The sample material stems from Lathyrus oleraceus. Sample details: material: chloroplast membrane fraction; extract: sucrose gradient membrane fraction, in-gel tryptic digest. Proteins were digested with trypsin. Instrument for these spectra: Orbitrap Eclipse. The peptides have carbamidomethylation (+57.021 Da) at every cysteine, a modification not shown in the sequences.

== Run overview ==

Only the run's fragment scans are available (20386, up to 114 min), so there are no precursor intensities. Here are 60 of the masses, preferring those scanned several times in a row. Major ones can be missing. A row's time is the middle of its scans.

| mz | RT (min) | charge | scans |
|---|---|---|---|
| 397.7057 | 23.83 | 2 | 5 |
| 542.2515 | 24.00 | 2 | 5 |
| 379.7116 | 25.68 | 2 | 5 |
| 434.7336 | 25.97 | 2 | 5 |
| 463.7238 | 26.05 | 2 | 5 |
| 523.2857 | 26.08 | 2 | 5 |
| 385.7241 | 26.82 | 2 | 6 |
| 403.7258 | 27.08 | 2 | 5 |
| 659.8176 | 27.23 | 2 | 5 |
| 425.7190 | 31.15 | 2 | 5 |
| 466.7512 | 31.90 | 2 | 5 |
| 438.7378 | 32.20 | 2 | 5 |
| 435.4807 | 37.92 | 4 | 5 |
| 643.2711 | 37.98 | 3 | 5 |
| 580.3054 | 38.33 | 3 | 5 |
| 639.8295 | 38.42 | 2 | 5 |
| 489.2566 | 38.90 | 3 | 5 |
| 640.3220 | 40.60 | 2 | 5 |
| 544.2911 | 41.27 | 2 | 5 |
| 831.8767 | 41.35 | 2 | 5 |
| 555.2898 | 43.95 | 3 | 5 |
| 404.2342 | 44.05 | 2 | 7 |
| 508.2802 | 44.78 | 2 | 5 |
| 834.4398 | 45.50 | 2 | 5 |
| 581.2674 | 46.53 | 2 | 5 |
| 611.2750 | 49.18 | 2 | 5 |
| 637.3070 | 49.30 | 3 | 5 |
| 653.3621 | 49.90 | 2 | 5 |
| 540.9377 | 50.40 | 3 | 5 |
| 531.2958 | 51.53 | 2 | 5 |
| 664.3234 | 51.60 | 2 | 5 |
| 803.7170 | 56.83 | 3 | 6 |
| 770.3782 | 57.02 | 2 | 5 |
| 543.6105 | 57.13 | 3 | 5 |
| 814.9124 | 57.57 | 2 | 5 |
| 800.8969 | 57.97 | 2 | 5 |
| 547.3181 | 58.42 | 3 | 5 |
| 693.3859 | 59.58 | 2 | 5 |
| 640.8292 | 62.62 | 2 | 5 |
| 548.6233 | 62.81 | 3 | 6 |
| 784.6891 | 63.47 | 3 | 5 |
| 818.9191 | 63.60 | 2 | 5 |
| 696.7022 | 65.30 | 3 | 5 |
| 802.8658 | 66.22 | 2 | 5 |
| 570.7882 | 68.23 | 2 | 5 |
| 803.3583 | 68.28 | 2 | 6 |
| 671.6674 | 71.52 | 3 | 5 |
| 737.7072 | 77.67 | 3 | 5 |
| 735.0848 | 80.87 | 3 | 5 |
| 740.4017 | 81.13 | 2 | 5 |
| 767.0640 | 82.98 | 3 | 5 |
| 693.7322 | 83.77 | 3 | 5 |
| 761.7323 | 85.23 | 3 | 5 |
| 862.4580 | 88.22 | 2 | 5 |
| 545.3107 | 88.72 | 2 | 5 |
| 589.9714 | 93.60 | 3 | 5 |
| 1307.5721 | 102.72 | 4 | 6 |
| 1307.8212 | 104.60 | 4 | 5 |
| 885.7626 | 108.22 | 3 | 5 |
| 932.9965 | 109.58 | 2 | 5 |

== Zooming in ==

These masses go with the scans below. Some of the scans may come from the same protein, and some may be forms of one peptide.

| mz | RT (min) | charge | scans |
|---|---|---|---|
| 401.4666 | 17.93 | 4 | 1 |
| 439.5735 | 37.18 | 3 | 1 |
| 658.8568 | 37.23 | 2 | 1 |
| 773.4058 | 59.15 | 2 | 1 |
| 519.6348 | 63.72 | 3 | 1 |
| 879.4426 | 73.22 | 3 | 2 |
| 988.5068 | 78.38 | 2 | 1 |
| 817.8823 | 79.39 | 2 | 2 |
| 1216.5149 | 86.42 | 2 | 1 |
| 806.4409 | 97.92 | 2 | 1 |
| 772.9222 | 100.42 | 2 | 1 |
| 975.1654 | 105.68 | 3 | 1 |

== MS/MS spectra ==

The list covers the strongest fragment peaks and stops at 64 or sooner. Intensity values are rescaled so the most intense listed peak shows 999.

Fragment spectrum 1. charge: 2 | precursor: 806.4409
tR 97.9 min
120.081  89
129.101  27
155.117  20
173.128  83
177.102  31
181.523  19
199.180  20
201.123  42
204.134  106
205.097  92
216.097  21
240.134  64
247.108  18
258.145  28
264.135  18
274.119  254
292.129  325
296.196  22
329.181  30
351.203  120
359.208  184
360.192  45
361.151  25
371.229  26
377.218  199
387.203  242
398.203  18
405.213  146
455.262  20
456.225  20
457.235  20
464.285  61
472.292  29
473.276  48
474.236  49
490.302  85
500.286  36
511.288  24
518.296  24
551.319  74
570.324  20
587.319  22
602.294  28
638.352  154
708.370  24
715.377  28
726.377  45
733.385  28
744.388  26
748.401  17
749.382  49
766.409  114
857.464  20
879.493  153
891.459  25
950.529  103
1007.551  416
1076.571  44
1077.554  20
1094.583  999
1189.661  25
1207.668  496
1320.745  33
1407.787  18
Interpretation: FGSIISGALQSSLFGK (confidence 99%)
Protein: Protoporphyrinogen oxidase (KIW84_035326, A0A9D4Y5T2)
Marked peaks:
120.081  89 [immonium F]
129.101  27 [y1-H2O]
155.117  20 [none]
173.128  83 [internal-SI-CO]
177.102  31 [a2]
181.523  19 [none]
199.180  20 [none]
201.123  42 [internal-SI]
204.134  106 [y2]
205.097  92 [b2]
216.097  21 [internal-QS]
240.134  64 [internal-GSI-H2O]
247.108  18 [none]
258.145  28 [internal-GSI]
264.135  18 [a3]
274.119  254 [b3-H2O]
292.129  325 [b3]
296.196  22 [none]
329.181  30 [internal-LQS]
351.203  120 [y3]
359.208  184 [none]
360.192  45 [none]
361.151  25 [none]
371.229  26 [internal-GSII]
377.218  199 [a4]
387.203  242 [b4-H2O]
398.203  18 [none]
405.213  146 [b4]
455.262  20 [none]
456.225  20 [none]
457.235  20 [none]
464.285  61 [y4]
472.292  29 [none]
473.276  48 [none]
474.236  49 [none]
490.302  85 [a5]
500.286  36 [b5-H2O]
511.288  24 [none]
518.296  24 [b5]
551.319  74 [y5]
570.324  20 [none]
587.319  22 [b6-H2O]
602.294  28 [none]
638.352  154 [y6]
708.370  24 [none]
715.377  28 [b8-H2O]
726.377  45 [none]
733.385  28 [b8]
744.388  26 [none]
748.401  17 [y7-H2O]
749.382  49 [y7-NH3]
766.409  114 [y7]
857.464  20 [none]
879.493  153 [y8]
891.459  25 [none]
950.529  103 [y9]
1007.551  416 [y10]
1076.571  44 [y11-H2O]
1077.554  20 [y11-NH3]
1094.583  999 [y11]
1189.661  25 [y12-H2O]
1207.668  496 [y12]
1320.745  33 [y13]
1407.787  18 [y14]

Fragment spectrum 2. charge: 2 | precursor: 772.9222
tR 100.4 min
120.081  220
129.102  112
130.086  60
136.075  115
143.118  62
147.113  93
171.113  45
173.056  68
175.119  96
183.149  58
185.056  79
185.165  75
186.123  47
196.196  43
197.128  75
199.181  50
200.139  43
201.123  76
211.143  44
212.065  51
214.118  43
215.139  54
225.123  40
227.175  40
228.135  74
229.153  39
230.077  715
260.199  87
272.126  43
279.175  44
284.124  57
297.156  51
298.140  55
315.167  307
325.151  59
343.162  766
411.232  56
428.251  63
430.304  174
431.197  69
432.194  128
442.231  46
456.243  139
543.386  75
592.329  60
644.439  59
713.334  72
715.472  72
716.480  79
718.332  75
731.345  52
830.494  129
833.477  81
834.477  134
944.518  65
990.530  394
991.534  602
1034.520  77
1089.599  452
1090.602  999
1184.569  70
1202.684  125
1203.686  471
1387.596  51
Interpretation: DGGLIVCDATLGLLK (confidence 99%)
Protein: Strictosidine synthase conserved region domain-containing protein (KIW84_013723, A0A9D5GY75)
Marked peaks:
120.081  220 [none]
129.102  112 [y1-H2O]
130.086  60 [y1-NH3]
136.075  115 [none]
143.118  62 [none]
147.113  93 [y1]
171.113  45 [none]
173.056  68 [b2]
175.119  96 [none]
183.149  58 [none]
185.056  79 [none]
185.165  75 [none]
186.123  47 [none]
196.196  43 [none]
197.128  75 [none]
199.181  50 [none]
200.139  43 [none]
201.123  76 [none]
211.143  44 [none]
212.065  51 [b3-H2O]
214.118  43 [none]
215.139  54 [none]
225.123  40 [none]
227.175  40 [none]
228.135  74 [internal-GGL]
229.153  39 [none]
230.077  715 [b3]
260.199  87 [y2]
272.126  43 [none]
279.175  44 [none]
284.124  57 [none]
297.156  51 [none]
298.140  55 [none]
315.167  307 [a4]
325.151  59 [b4-H2O]
343.162  766 [b4]
411.232  56 [none]
428.251  63 [a5]
430.304  174 [y4]
431.197  69 [none]
432.194  128 [none]
442.231  46 [none]
456.243  139 [b5]
543.386  75 [y5]
592.329  60 [none]
644.439  59 [y6]
713.334  72 [none]
715.472  72 [y7]
716.480  79 [none]
718.332  75 [none]
731.345  52 [none]
830.494  129 [y8]
833.477  81 [none]
834.477  134 [none]
944.518  65 [none]
990.530  394 [y9]
991.534  602 [none]
1034.520  77 [none]
1089.599  452 [y10]
1090.602  999 [none]
1184.569  70 [none]
1202.684  125 [y11]
1203.686  471 [none]
1387.596  51 [none]

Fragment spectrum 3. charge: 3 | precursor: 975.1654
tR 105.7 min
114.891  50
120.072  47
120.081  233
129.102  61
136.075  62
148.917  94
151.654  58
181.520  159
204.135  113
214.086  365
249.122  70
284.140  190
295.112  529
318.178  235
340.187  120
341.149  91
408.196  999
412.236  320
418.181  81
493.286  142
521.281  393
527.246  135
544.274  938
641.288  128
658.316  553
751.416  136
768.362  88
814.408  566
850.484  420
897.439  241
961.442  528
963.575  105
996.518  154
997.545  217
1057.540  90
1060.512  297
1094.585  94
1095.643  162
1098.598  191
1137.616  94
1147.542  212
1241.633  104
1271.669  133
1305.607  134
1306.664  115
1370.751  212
Interpretation: FM[Oxidation]LLPWKPELVFTGTSVM[Oxidation]GVNPENGK (confidence 99%)
Protein: SOUL heme-binding family protein (KIW84_010657, A0A9D5BA31)
Marked peaks:
114.891  50 [none]
120.072  47 [none]
120.081  233 [immonium F]
129.102  61 [y1-H2O]
136.075  62 [none]
148.917  94 [none]
151.654  58 [none]
181.520  159 [none]
204.135  113 [y2]
214.086  365 [none]
249.122  70 [internal-FT]
284.140  190 [internal-PW]
295.112  529 [b2]
318.178  235 [y3]
340.187  120 [internal-PEL]
341.149  91 [internal-NPE]
408.196  999 [b3]
412.236  320 [internal-PWK]
418.181  81 [none]
493.286  142 [a4]
521.281  393 [b4]
527.246  135 [y5-NH3]
544.274  938 [y5]
641.288  128 [y6-NH3]
658.316  553 [y6]
751.416  136 [internal-PWKPEL]
768.362  88 [y15-H2O²⁺]
814.408  566 [y8]
850.484  420 [none]
897.439  241 [y9-CH4SO]
961.442  528 [y9]
963.575  105 [none]
996.518  154 [y10-CH4SO]
997.545  217 [none]
1057.540  90 [none]
1060.512  297 [y10]
1094.585  94 [none]
1095.643  162 [none]
1098.598  191 [none]
1137.616  94 [none]
1147.542  212 [y11]
1241.633  104 [none]
1271.669  133 [none]
1305.607  134 [y13]
1306.664  115 [none]
1370.751  212 [b11]

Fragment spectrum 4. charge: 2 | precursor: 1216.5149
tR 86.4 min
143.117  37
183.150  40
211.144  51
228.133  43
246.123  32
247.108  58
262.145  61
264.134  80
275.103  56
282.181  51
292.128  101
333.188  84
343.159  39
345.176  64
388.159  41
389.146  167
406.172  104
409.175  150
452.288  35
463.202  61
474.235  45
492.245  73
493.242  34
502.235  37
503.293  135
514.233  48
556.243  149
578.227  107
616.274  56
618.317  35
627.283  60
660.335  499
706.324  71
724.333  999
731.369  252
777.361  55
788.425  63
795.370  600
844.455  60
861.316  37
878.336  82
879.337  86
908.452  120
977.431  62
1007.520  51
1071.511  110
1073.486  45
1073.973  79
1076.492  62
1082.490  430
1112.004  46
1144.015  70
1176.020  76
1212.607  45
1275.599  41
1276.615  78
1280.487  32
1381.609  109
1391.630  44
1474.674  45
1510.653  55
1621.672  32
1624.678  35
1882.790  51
Interpretation: no reliable match

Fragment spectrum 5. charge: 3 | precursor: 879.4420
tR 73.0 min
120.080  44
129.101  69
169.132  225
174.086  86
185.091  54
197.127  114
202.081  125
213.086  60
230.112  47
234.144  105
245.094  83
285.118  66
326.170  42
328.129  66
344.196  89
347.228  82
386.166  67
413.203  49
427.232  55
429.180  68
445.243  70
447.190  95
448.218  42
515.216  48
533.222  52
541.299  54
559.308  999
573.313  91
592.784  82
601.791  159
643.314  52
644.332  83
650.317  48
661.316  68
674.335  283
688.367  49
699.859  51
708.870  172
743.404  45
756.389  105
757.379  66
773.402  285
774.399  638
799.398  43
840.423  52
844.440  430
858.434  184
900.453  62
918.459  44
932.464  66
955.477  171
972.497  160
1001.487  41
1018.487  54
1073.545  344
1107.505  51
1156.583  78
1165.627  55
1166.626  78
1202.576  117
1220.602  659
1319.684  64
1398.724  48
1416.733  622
Interpretation: NSTTEKIPM[Oxidation]TTPVFTQAVDPDLSK (confidence 99%)
Protein: SOUL heme-binding family protein (KIW84_010657, A0A9D5BA31)
Marked peaks:
120.080  44 [immonium F]
129.101  69 [y1-H2O]
169.132  225 [internal-PV-CO]
174.086  86 [a2]
185.091  54 [internal-DP-CO]
197.127  114 [internal-PV]
202.081  125 [b2]
213.086  60 [internal-DP]
230.112  47 [internal-TQ]
234.144  105 [y2]
245.094  83 [internal-PM[Oxidation]]
285.118  66 [b3-H2O]
326.170  42 [internal-PDL]
328.129  66 [none]
344.196  89 [internal-PVF]
347.228  82 [y3]
386.166  67 [b4-H2O]
413.203  49 [internal-PDLS]
427.232  55 [none]
429.180  68 [none]
445.243  70 [internal-TPVF]
447.190  95 [internal-PM[Oxidation]TT]
448.218  42 [internal-FTQA]
515.216  48 [none]
533.222  52 [b5]
541.299  54 [y5-H2O]
559.308  999 [y5]
573.313  91 [none]
592.784  82 [none]
601.791  159 [b11-H2O²⁺]
643.314  52 [internal-PM[Oxidation]TTPV]
644.332  83 [none]
650.317  48 [b12-H2O²⁺]
661.316  68 [b6]
674.335  283 [y6]
688.367  49 [none]
699.859  51 [none]
708.870  172 [none]
743.404  45 [none]
756.389  105 [b7-H2O]
757.379  66 [b7-NH3]
773.402  285 [y7]
774.399  638 [b7]
799.398  43 [none]
840.423  52 [none]
844.440  430 [y8]
858.434  184 [none]
900.453  62 [none]
918.459  44 [none]
932.464  66 [b17²⁺]
955.477  171 [y9-NH3]
972.497  160 [y9]
1001.487  41 [none]
1018.487  54 [b9]
1073.545  344 [y10]
1107.505  51 [none]
1156.583  78 [b11-CH4SO]
1165.627  55 [none]
1166.626  78 [none]
1202.576  117 [b11-H2O]
1220.602  659 [none]
1319.684  64 [y12]
1398.724  48 [y13-H2O]
1416.733  622 [y13]

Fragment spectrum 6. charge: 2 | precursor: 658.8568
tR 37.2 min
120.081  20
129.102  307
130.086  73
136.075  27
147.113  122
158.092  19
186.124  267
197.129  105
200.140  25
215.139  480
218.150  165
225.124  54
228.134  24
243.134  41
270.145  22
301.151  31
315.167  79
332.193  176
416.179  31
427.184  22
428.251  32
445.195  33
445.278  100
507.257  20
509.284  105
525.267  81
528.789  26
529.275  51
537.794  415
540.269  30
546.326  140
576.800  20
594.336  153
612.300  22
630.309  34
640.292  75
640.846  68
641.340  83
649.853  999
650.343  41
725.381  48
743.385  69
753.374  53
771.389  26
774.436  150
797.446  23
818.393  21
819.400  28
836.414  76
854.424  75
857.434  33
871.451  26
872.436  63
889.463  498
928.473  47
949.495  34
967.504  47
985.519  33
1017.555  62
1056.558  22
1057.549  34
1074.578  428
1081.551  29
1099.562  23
Interpretation: EIGKDDLTLNAK (confidence 99%)
Protein: Protoporphyrinogen oxidase (KIW84_035326, A0A9D4Y5T2)
Marked peaks:
120.081  20 [none]
129.102  307 [y1-H2O]
130.086  73 [y1-NH3]
136.075  27 [none]
147.113  122 [y1]
158.092  19 [none]
186.124  267 [internal-GK]
197.129  105 [none]
200.140  25 [y2-H2O]
215.139  480 [a2]
218.150  165 [y2]
225.124  54 [b2-H2O]
228.134  24 [internal-LN]
243.134  41 [b2]
270.145  22 [none]
301.151  31 [internal-GKD]
315.167  79 [y3-NH3]
332.193  176 [y3]
416.179  31 [internal-GKDD]
427.184  22 [none]
428.251  32 [b4]
445.195  33 [internal-DDLT]
445.278  100 [y4]
507.257  20 [none]
509.284  105 [y9²⁺]
525.267  81 [b5-H2O]
528.789  26 [y10-H2O²⁺]
529.275  51 [y10-NH3²⁺]
537.794  415 [y10²⁺]
540.269  30 [none]
546.326  140 [y5]
576.800  20 [b11-H2O²⁺]
594.336  153 [y11²⁺]
612.300  22 [none]
630.309  34 [none]
640.292  75 [b6-H2O]
640.846  68 [none]
641.340  83 [none]
649.853  999 [prec-H2O²⁺]
650.343  41 [prec-NH3²⁺]
725.381  48 [none]
743.385  69 [none]
753.374  53 [b7-H2O]
771.389  26 [b7]
774.436  150 [y7]
797.446  23 [none]
818.393  21 [none]
819.400  28 [none]
836.414  76 [none]
854.424  75 [b8-H2O]
857.434  33 [none]
871.451  26 [y8-H2O]
872.436  63 [b8]
889.463  498 [y8]
928.473  47 [none]
949.495  34 [none]
967.504  47 [b9-H2O]
985.519  33 [b9]
1017.555  62 [y9]
1056.558  22 [none]
1057.549  34 [y10-NH3]
1074.578  428 [y10]
1081.551  29 [b10-H2O]
1099.562  23 [b10]

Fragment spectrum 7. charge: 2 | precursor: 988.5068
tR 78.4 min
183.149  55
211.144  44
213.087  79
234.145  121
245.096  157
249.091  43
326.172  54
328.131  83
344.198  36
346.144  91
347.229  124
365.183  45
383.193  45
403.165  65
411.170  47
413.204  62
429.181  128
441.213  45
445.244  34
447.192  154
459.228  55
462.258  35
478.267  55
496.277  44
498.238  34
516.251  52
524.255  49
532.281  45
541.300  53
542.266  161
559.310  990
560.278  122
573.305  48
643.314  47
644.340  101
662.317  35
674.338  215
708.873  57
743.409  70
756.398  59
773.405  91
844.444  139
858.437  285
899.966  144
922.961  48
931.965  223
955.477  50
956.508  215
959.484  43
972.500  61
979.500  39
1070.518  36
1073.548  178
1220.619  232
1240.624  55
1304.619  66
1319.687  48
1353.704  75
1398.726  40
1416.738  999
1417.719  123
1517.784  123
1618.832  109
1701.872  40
Against scan 5, this peptide measures about 660.31 Da lighter. The peaks in common include that scan's y5, y6, y7, y8, y9, y10, y12 and y13.
Interpretation: IPM[Oxidation]TTPVFTQAVDPDLSK (confidence 99%)
Protein: SOUL heme-binding family protein (KIW84_010657, A0A9D5BA31)
Marked peaks:
183.149  55 [a2]
211.144  44 [b2]
213.087  79 [internal-DP]
234.145  121 [y2]
245.096  157 [internal-PM[Oxidation]]
249.091  43 [internal-M[Oxidation]T]
326.172  54 [internal-PDL]
328.131  83 [internal-PM[Oxidation]T-H2O]
344.198  36 [internal-PVF]
346.144  91 [internal-PM[Oxidation]T]
347.229  124 [y3]
365.183  45 [none]
383.193  45 [internal-AVDP]
403.165  65 [none]
411.170  47 [none]
413.204  62 [internal-PDLS]
429.181  128 [none]
441.213  45 [b4-H2O]
445.244  34 [internal-TPVF]
447.192  154 [internal-PM[Oxidation]TT]
459.228  55 [b4]
462.258  35 [y4]
478.267  55 [none]
496.277  44 [b5-CH4SO]
498.238  34 [none]
516.251  52 [none]
524.255  49 [none]
532.281  45 [a5]
541.300  53 [y5-H2O]
542.266  161 [b5-H2O]
559.310  990 [y5]
560.278  122 [b5]
573.305  48 [internal-PVFTQ]
643.314  47 [internal-PM[Oxidation]TTPV]
644.340  101 [internal-PVFTQA]
662.317  35 [none]
674.338  215 [y6]
708.873  57 [y13²⁺]
743.409  70 [none]
756.398  59 [b7]
773.405  91 [y7]
844.444  139 [y8]
858.437  285 [none]
899.966  144 [y17-CH4SO²⁺]
922.961  48 [y17-H2O²⁺]
931.965  223 [y17²⁺]
955.477  50 [y9-NH3]
956.508  215 [prec-CH4SO²⁺]
959.484  43 [none]
972.500  61 [y9]
979.500  39 [prec-H2O²⁺]
1070.518  36 [none]
1073.548  178 [y10]
1220.619  232 [y11]
1240.624  55 [none]
1304.619  66 [none]
1319.687  48 [y12]
1353.704  75 [b13-CH4SO]
1398.726  40 [y13-H2O]
1416.738  999 [y13]
1417.719  123 [b13]
1517.784  123 [y14]
1618.832  109 [y15]
1701.872  40 [y16-CH4SO]

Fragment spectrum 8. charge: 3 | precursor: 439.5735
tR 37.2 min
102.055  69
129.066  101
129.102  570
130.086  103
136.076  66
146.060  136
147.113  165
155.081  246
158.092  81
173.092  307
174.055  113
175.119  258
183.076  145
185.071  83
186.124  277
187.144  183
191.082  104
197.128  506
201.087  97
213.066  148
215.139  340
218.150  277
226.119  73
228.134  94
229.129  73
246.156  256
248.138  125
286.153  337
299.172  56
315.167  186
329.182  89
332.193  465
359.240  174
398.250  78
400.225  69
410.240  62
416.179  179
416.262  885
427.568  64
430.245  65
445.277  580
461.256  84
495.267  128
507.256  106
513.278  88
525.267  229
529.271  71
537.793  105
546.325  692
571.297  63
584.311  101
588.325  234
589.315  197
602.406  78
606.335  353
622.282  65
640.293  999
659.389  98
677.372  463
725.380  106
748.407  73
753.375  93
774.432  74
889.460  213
Same neutral mass as scan 6, in a different charge state and at about the same time. Shared peaks include that scan's y1, y2, y3, y4, y5, y7, y8 and y10²⁺.
Interpretation: EIGKDDLTLNAK (confidence 99%)
Protein: Protoporphyrinogen oxidase (KIW84_035326, A0A9D4Y5T2)
Marked peaks:
102.055  69 [a1]
129.066  101 [none]
129.102  570 [y1-H2O]
130.086  103 [y1-NH3]
136.076  66 [none]
146.060  136 [none]
147.113  165 [y1]
155.081  246 [none]
158.092  81 [none]
173.092  307 [none]
174.055  113 [none]
175.119  258 [none]
183.076  145 [none]
185.071  83 [none]
186.124  277 [none]
187.144  183 [none]
191.082  104 [none]
197.128  506 [none]
201.087  97 [none]
213.066  148 [none]
215.139  340 [a2]
218.150  277 [y2]
226.119  73 [none]
228.134  94 [none]
229.129  73 [none]
246.156  256 [none]
248.138  125 [none]
286.153  337 [none]
299.172  56 [internal-LNA]
315.167  186 [y3-NH3]
329.182  89 [internal-TLN]
332.193  465 [y3]
359.240  174 [none]
398.250  78 [none]
400.225  69 [none]
410.240  62 [b4-H2O]
416.179  179 [internal-GKDD]
416.262  885 [none]
427.568  64 [none]
430.245  65 [none]
445.277  580 [y4]
461.256  84 [none]
495.267  128 [none]
507.256  106 [none]
513.278  88 [none]
525.267  229 [b5-H2O]
529.271  71 [none]
537.793  105 [y10²⁺]
546.325  692 [y5]
571.297  63 [none]
584.311  101 [none]
588.325  234 [none]
589.315  197 [none]
602.406  78 [none]
606.335  353 [none]
622.282  65 [none]
640.293  999 [b6-H2O]
659.389  98 [none]
677.372  463 [none]
725.380  106 [none]
748.407  73 [none]
753.375  93 [b7-H2O]
774.432  74 [y7]
889.460  213 [y8]

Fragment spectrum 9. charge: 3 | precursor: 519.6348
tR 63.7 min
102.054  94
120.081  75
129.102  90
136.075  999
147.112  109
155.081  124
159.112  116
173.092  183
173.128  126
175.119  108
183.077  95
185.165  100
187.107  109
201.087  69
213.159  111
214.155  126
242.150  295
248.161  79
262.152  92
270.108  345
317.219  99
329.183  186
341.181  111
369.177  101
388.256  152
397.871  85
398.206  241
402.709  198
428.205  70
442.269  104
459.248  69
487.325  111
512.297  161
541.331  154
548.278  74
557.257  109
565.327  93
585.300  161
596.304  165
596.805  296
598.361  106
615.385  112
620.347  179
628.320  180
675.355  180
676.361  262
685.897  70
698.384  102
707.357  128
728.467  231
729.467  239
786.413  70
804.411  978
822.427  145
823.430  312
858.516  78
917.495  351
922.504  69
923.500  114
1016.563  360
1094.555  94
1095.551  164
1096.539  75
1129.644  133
Interpretation: VSIQIVLPSDKETK (confidence 99%)
Protein: SOUL heme-binding family protein (KIW84_010657, A0A9D5BA31)
Marked peaks:
102.054  94 [immonium E]
120.081  75 [none]
129.102  90 [y1-H2O]
136.075  999 [none]
147.112  109 [y1]
155.081  124 [none]
159.112  116 [a2]
173.092  183 [none]
173.128  126 [none]
175.119  108 [none]
183.077  95 [none]
185.165  100 [none]
187.107  109 [b2]
201.087  69 [none]
213.159  111 [none]
214.155  126 [none]
242.150  295 [none]
248.161  79 [y2]
262.152  92 [none]
270.108  345 [none]
317.219  99 [none]
329.183  186 [internal-SIQ]
341.181  111 [none]
369.177  101 [none]
388.256  152 [none]
397.871  85 [none]
398.206  241 [none]
402.709  198 [y7²⁺]
428.205  70 [none]
442.269  104 [internal-SIQI]
459.248  69 [y8²⁺]
487.325  111 [none]
512.297  161 [none]
541.331  154 [b5]
548.278  74 [none]
557.257  109 [internal-PSDKE]
565.327  93 [y10²⁺]
585.300  161 [none]
596.304  165 [none]
596.805  296 [none]
598.361  106 [none]
615.385  112 [none]
620.347  179 [y11-H2O²⁺]
628.320  180 [none]
675.355  180 [none]
676.361  262 [none]
685.897  70 [y12²⁺]
698.384  102 [none]
707.357  128 [y6]
728.467  231 [none]
729.467  239 [none]
786.413  70 [none]
804.411  978 [y7]
822.427  145 [none]
823.430  312 [none]
858.516  78 [none]
917.495  351 [y8]
922.504  69 [none]
923.500  114 [none]
1016.563  360 [y9]
1094.555  94 [none]
1095.551  164 [none]
1096.539  75 [none]
1129.644  133 [y10]

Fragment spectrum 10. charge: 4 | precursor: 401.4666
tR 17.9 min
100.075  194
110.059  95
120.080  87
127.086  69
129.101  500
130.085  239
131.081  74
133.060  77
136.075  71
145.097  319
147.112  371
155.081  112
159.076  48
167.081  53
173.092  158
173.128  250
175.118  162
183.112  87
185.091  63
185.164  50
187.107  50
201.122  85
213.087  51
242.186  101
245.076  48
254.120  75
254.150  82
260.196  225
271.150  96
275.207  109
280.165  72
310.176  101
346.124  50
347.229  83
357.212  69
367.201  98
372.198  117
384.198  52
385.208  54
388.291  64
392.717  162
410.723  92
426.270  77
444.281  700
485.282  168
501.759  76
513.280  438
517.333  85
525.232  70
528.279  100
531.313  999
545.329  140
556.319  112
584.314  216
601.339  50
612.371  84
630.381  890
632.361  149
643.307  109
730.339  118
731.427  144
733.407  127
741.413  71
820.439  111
Interpretation: NRELAQASTDELKK (confidence 99%)
Protein: Protoporphyrinogen oxidase (KIW84_035326, A0A9D4Y5T2)
Marked peaks:
100.075  194 [none]
110.059  95 [none]
120.080  87 [none]
127.086  69 [none]
129.101  500 [y1-H2O]
130.085  239 [y1-NH3]
131.081  74 [none]
133.060  77 [none]
136.075  71 [none]
145.097  319 [none]
147.112  371 [y1]
155.081  112 [none]
159.076  48 [none]
167.081  53 [none]
173.092  158 [none]
173.128  250 [none]
175.118  162 [none]
183.112  87 [none]
185.091  63 [none]
185.164  50 [none]
187.107  50 [none]
201.122  85 [none]
213.087  51 [none]
242.186  101 [none]
245.076  48 [none]
254.120  75 [none]
254.150  82 [none]
260.196  225 [none]
271.150  96 [b2]
275.207  109 [y2]
280.165  72 [none]
310.176  101 [none]
346.124  50 [internal-TDE]
347.229  83 [none]
357.212  69 [none]
367.201  98 [none]
372.198  117 [a3]
384.198  52 [none]
385.208  54 [none]
388.291  64 [y3]
392.717  162 [none]
410.723  92 [y7²⁺]
426.270  77 [none]
444.281  700 [none]
485.282  168 [a4]
501.759  76 [y9-NH3²⁺]
513.280  438 [b4]
517.333  85 [y4]
525.232  70 [none]
528.279  100 [none]
531.313  999 [none]
545.329  140 [none]
556.319  112 [a5]
584.314  216 [b5]
601.339  50 [none]
612.371  84 [none]
630.381  890 [none]
632.361  149 [y5]
643.307  109 [none]
730.339  118 [none]
731.427  144 [none]
733.407  127 [y6]
741.413  71 [none]
820.439  111 [y7]

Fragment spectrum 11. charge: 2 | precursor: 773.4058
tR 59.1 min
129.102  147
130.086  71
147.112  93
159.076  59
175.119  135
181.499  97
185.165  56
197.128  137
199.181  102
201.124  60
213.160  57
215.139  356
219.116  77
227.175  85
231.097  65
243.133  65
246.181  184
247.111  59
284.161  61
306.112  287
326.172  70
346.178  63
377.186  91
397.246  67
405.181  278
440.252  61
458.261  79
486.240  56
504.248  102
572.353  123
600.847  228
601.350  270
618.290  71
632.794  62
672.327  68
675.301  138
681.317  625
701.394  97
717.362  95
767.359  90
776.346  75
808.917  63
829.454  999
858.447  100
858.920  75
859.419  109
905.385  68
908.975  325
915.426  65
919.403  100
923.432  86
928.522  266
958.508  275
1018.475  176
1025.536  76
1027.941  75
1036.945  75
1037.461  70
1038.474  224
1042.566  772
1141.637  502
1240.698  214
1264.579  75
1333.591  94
Interpretation: SAM[Oxidation]VVNVGAEGNIIR (confidence 99%)
Protein: Strictosidine synthase conserved region domain-containing protein (KIW84_013723, A0A9D5GY75)
Marked peaks:
129.102  147 [none]
130.086  71 [none]
147.112  93 [none]
159.076  59 [b2]
175.119  135 [y1]
181.499  97 [none]
185.165  56 [none]
197.128  137 [none]
199.181  102 [internal-II-CO]
201.124  60 [none]
213.160  57 [none]
215.139  356 [none]
219.116  77 [internal-M[Oxidation]V-CO]
227.175  85 [internal-II]
231.097  65 [none]
243.133  65 [none]
246.181  184 [none]
247.111  59 [internal-M[Oxidation]V]
284.161  61 [none]
306.112  287 [b3]
326.172  70 [none]
346.178  63 [internal-M[Oxidation]VV]
377.186  91 [a4]
397.246  67 [none]
405.181  278 [b4]
440.252  61 [b5-CH4SO]
458.261  79 [none]
486.240  56 [b5-H2O]
504.248  102 [b5]
572.353  123 [y5]
600.847  228 [none]
601.350  270 [none]
618.290  71 [b6]
632.794  62 [none]
672.327  68 [none]
675.301  138 [none]
681.317  625 [none]
701.394  97 [y6]
717.362  95 [b7]
767.359  90 [none]
776.346  75 [none]
808.917  63 [none]
829.454  999 [y8]
858.447  100 [none]
858.920  75 [none]
859.419  109 [none]
905.385  68 [none]
908.975  325 [none]
915.426  65 [none]
919.403  100 [none]
923.432  86 [none]
928.522  266 [y9]
958.508  275 [none]
1018.475  176 [none]
1025.536  76 [y10-NH3]
1027.941  75 [none]
1036.945  75 [none]
1037.461  70 [none]
1038.474  224 [none]
1042.566  772 [y10]
1141.637  502 [y11]
1240.698  214 [y12]
1264.579  75 [none]
1333.591  94 [none]

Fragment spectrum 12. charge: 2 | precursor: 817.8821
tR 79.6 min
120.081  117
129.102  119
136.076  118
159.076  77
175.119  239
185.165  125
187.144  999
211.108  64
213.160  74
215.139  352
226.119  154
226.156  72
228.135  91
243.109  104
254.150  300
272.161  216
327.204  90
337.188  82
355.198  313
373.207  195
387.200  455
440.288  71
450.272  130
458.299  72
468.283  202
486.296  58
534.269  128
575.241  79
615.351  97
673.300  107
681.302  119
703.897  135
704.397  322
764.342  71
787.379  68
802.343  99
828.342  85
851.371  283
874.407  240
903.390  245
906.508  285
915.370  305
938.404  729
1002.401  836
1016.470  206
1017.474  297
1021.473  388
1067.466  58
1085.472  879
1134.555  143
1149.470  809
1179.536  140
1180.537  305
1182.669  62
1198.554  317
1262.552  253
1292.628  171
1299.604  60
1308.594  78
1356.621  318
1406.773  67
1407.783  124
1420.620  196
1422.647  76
Interpretation: TLGTLFSSM[Oxidation]M[Oxidation]FPDR (confidence 99%)
Protein: Protoporphyrinogen oxidase (KIW84_035326, A0A9D4Y5T2)
Marked peaks:
120.081  117 [immonium F]
129.102  119 [none]
136.076  118 [none]
159.076  77 [internal-GT]
175.119  239 [y1]
185.165  125 [none]
187.144  999 [a2]
211.108  64 [none]
213.160  74 [none]
215.139  352 [b2]
226.119  154 [none]
226.156  72 [none]
228.135  91 [none]
243.109  104 [none]
254.150  300 [b3-H2O]
272.161  216 [b3]
327.204  90 [none]
337.188  82 [none]
355.198  313 [b4-H2O]
373.207  195 [b4]
387.200  455 [y3]
440.288  71 [none]
450.272  130 [none]
458.299  72 [a5]
468.283  202 [b5-H2O]
486.296  58 [b5]
534.269  128 [y4]
575.241  79 [y9²⁺]
615.351  97 [b6-H2O]
673.300  107 [y11-H2O²⁺]
681.302  119 [y5]
703.897  135 [none]
704.397  322 [none]
764.342  71 [y6-CH4SO]
787.379  68 [none]
802.343  99 [none]
828.342  85 [y6]
851.371  283 [y7-CH4SO]
874.407  240 [none]
903.390  245 [none]
906.508  285 [none]
915.370  305 [y7]
938.404  729 [y8-CH4SO]
1002.401  836 [y8]
1016.470  206 [none]
1017.474  297 [none]
1021.473  388 [none]
1067.466  58 [none]
1085.472  879 [y9-CH4SO]
1134.555  143 [none]
1149.470  809 [y9]
1179.536  140 [none]
1180.537  305 [none]
1182.669  62 [none]
1198.554  317 [y10-CH4SO]
1262.552  253 [y10]
1292.628  171 [none]
1299.604  60 [y11-CH4SO]
1308.594  78 [none]
1356.621  318 [y12-CH4SO]
1406.773  67 [none]
1407.783  124 [none]
1420.620  196 [y12]
1422.647  76 [none]

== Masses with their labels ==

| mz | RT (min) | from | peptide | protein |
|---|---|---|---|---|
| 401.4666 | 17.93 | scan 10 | NRELAQASTDELKK | Protoporphyrinogen oxidase (A0A9D4Y5T2) |
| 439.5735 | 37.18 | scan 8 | EIGKDDLTLNAK | Protoporphyrinogen oxidase (A0A9D4Y5T2) |
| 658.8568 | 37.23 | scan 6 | EIGKDDLTLNAK | Protoporphyrinogen oxidase (A0A9D4Y5T2) |
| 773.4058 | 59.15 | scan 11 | SAM[Oxidation]VVNVGAEGNIIR | Strictosidine synthase conserved region domain-containing protein (A0A9D5GY75) |
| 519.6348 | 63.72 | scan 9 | VSIQIVLPSDKETK | SOUL heme-binding family protein (A0A9D5BA31) |
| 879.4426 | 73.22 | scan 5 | NSTTEKIPM[Oxidation]TTPVFTQAVDPDLSK | SOUL heme-binding family protein (A0A9D5BA31) |
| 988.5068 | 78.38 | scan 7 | IPM[Oxidation]TTPVFTQAVDPDLSK | SOUL heme-binding family protein (A0A9D5BA31) |
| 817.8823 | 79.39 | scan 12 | TLGTLFSSM[Oxidation]M[Oxidation]FPDR | Protoporphyrinogen oxidase (A0A9D4Y5T2) |
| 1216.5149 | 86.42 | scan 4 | unlabelled | - |
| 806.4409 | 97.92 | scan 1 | FGSIISGALQSSLFGK | Protoporphyrinogen oxidase (A0A9D4Y5T2) |
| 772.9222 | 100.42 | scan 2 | DGGLIVCDATLGLLK | Strictosidine synthase conserved region domain-containing protein (A0A9D5GY75) |
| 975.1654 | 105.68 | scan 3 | FM[Oxidation]LLPWKPELVFTGTSVM[Oxidation]GVNPENGK | SOUL heme-binding family protein (A0A9D5BA31) |

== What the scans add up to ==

- Scans 1, 6, 8, 10 and 12: 4 peptides of Protoporphyrinogen oxidase (KIW84_035326, A0A9D4Y5T2). These scans cover residues 204-219, 256-267, 368-381 and 398-411 of its 502 residues.
- Scans 2 and 11: 2 peptides of Strictosidine synthase conserved region domain-containing protein (KIW84_013723, A0A9D5GY75). These scans cover residues 122-136 and 315-329 of its 371 residues.
- Scans 3, 5, 7 and 9: 4 peptides of SOUL heme-binding family protein (KIW84_010657, A0A9D5BA31). These scans cover residues 156-181 and 267-304 of its 390 residues.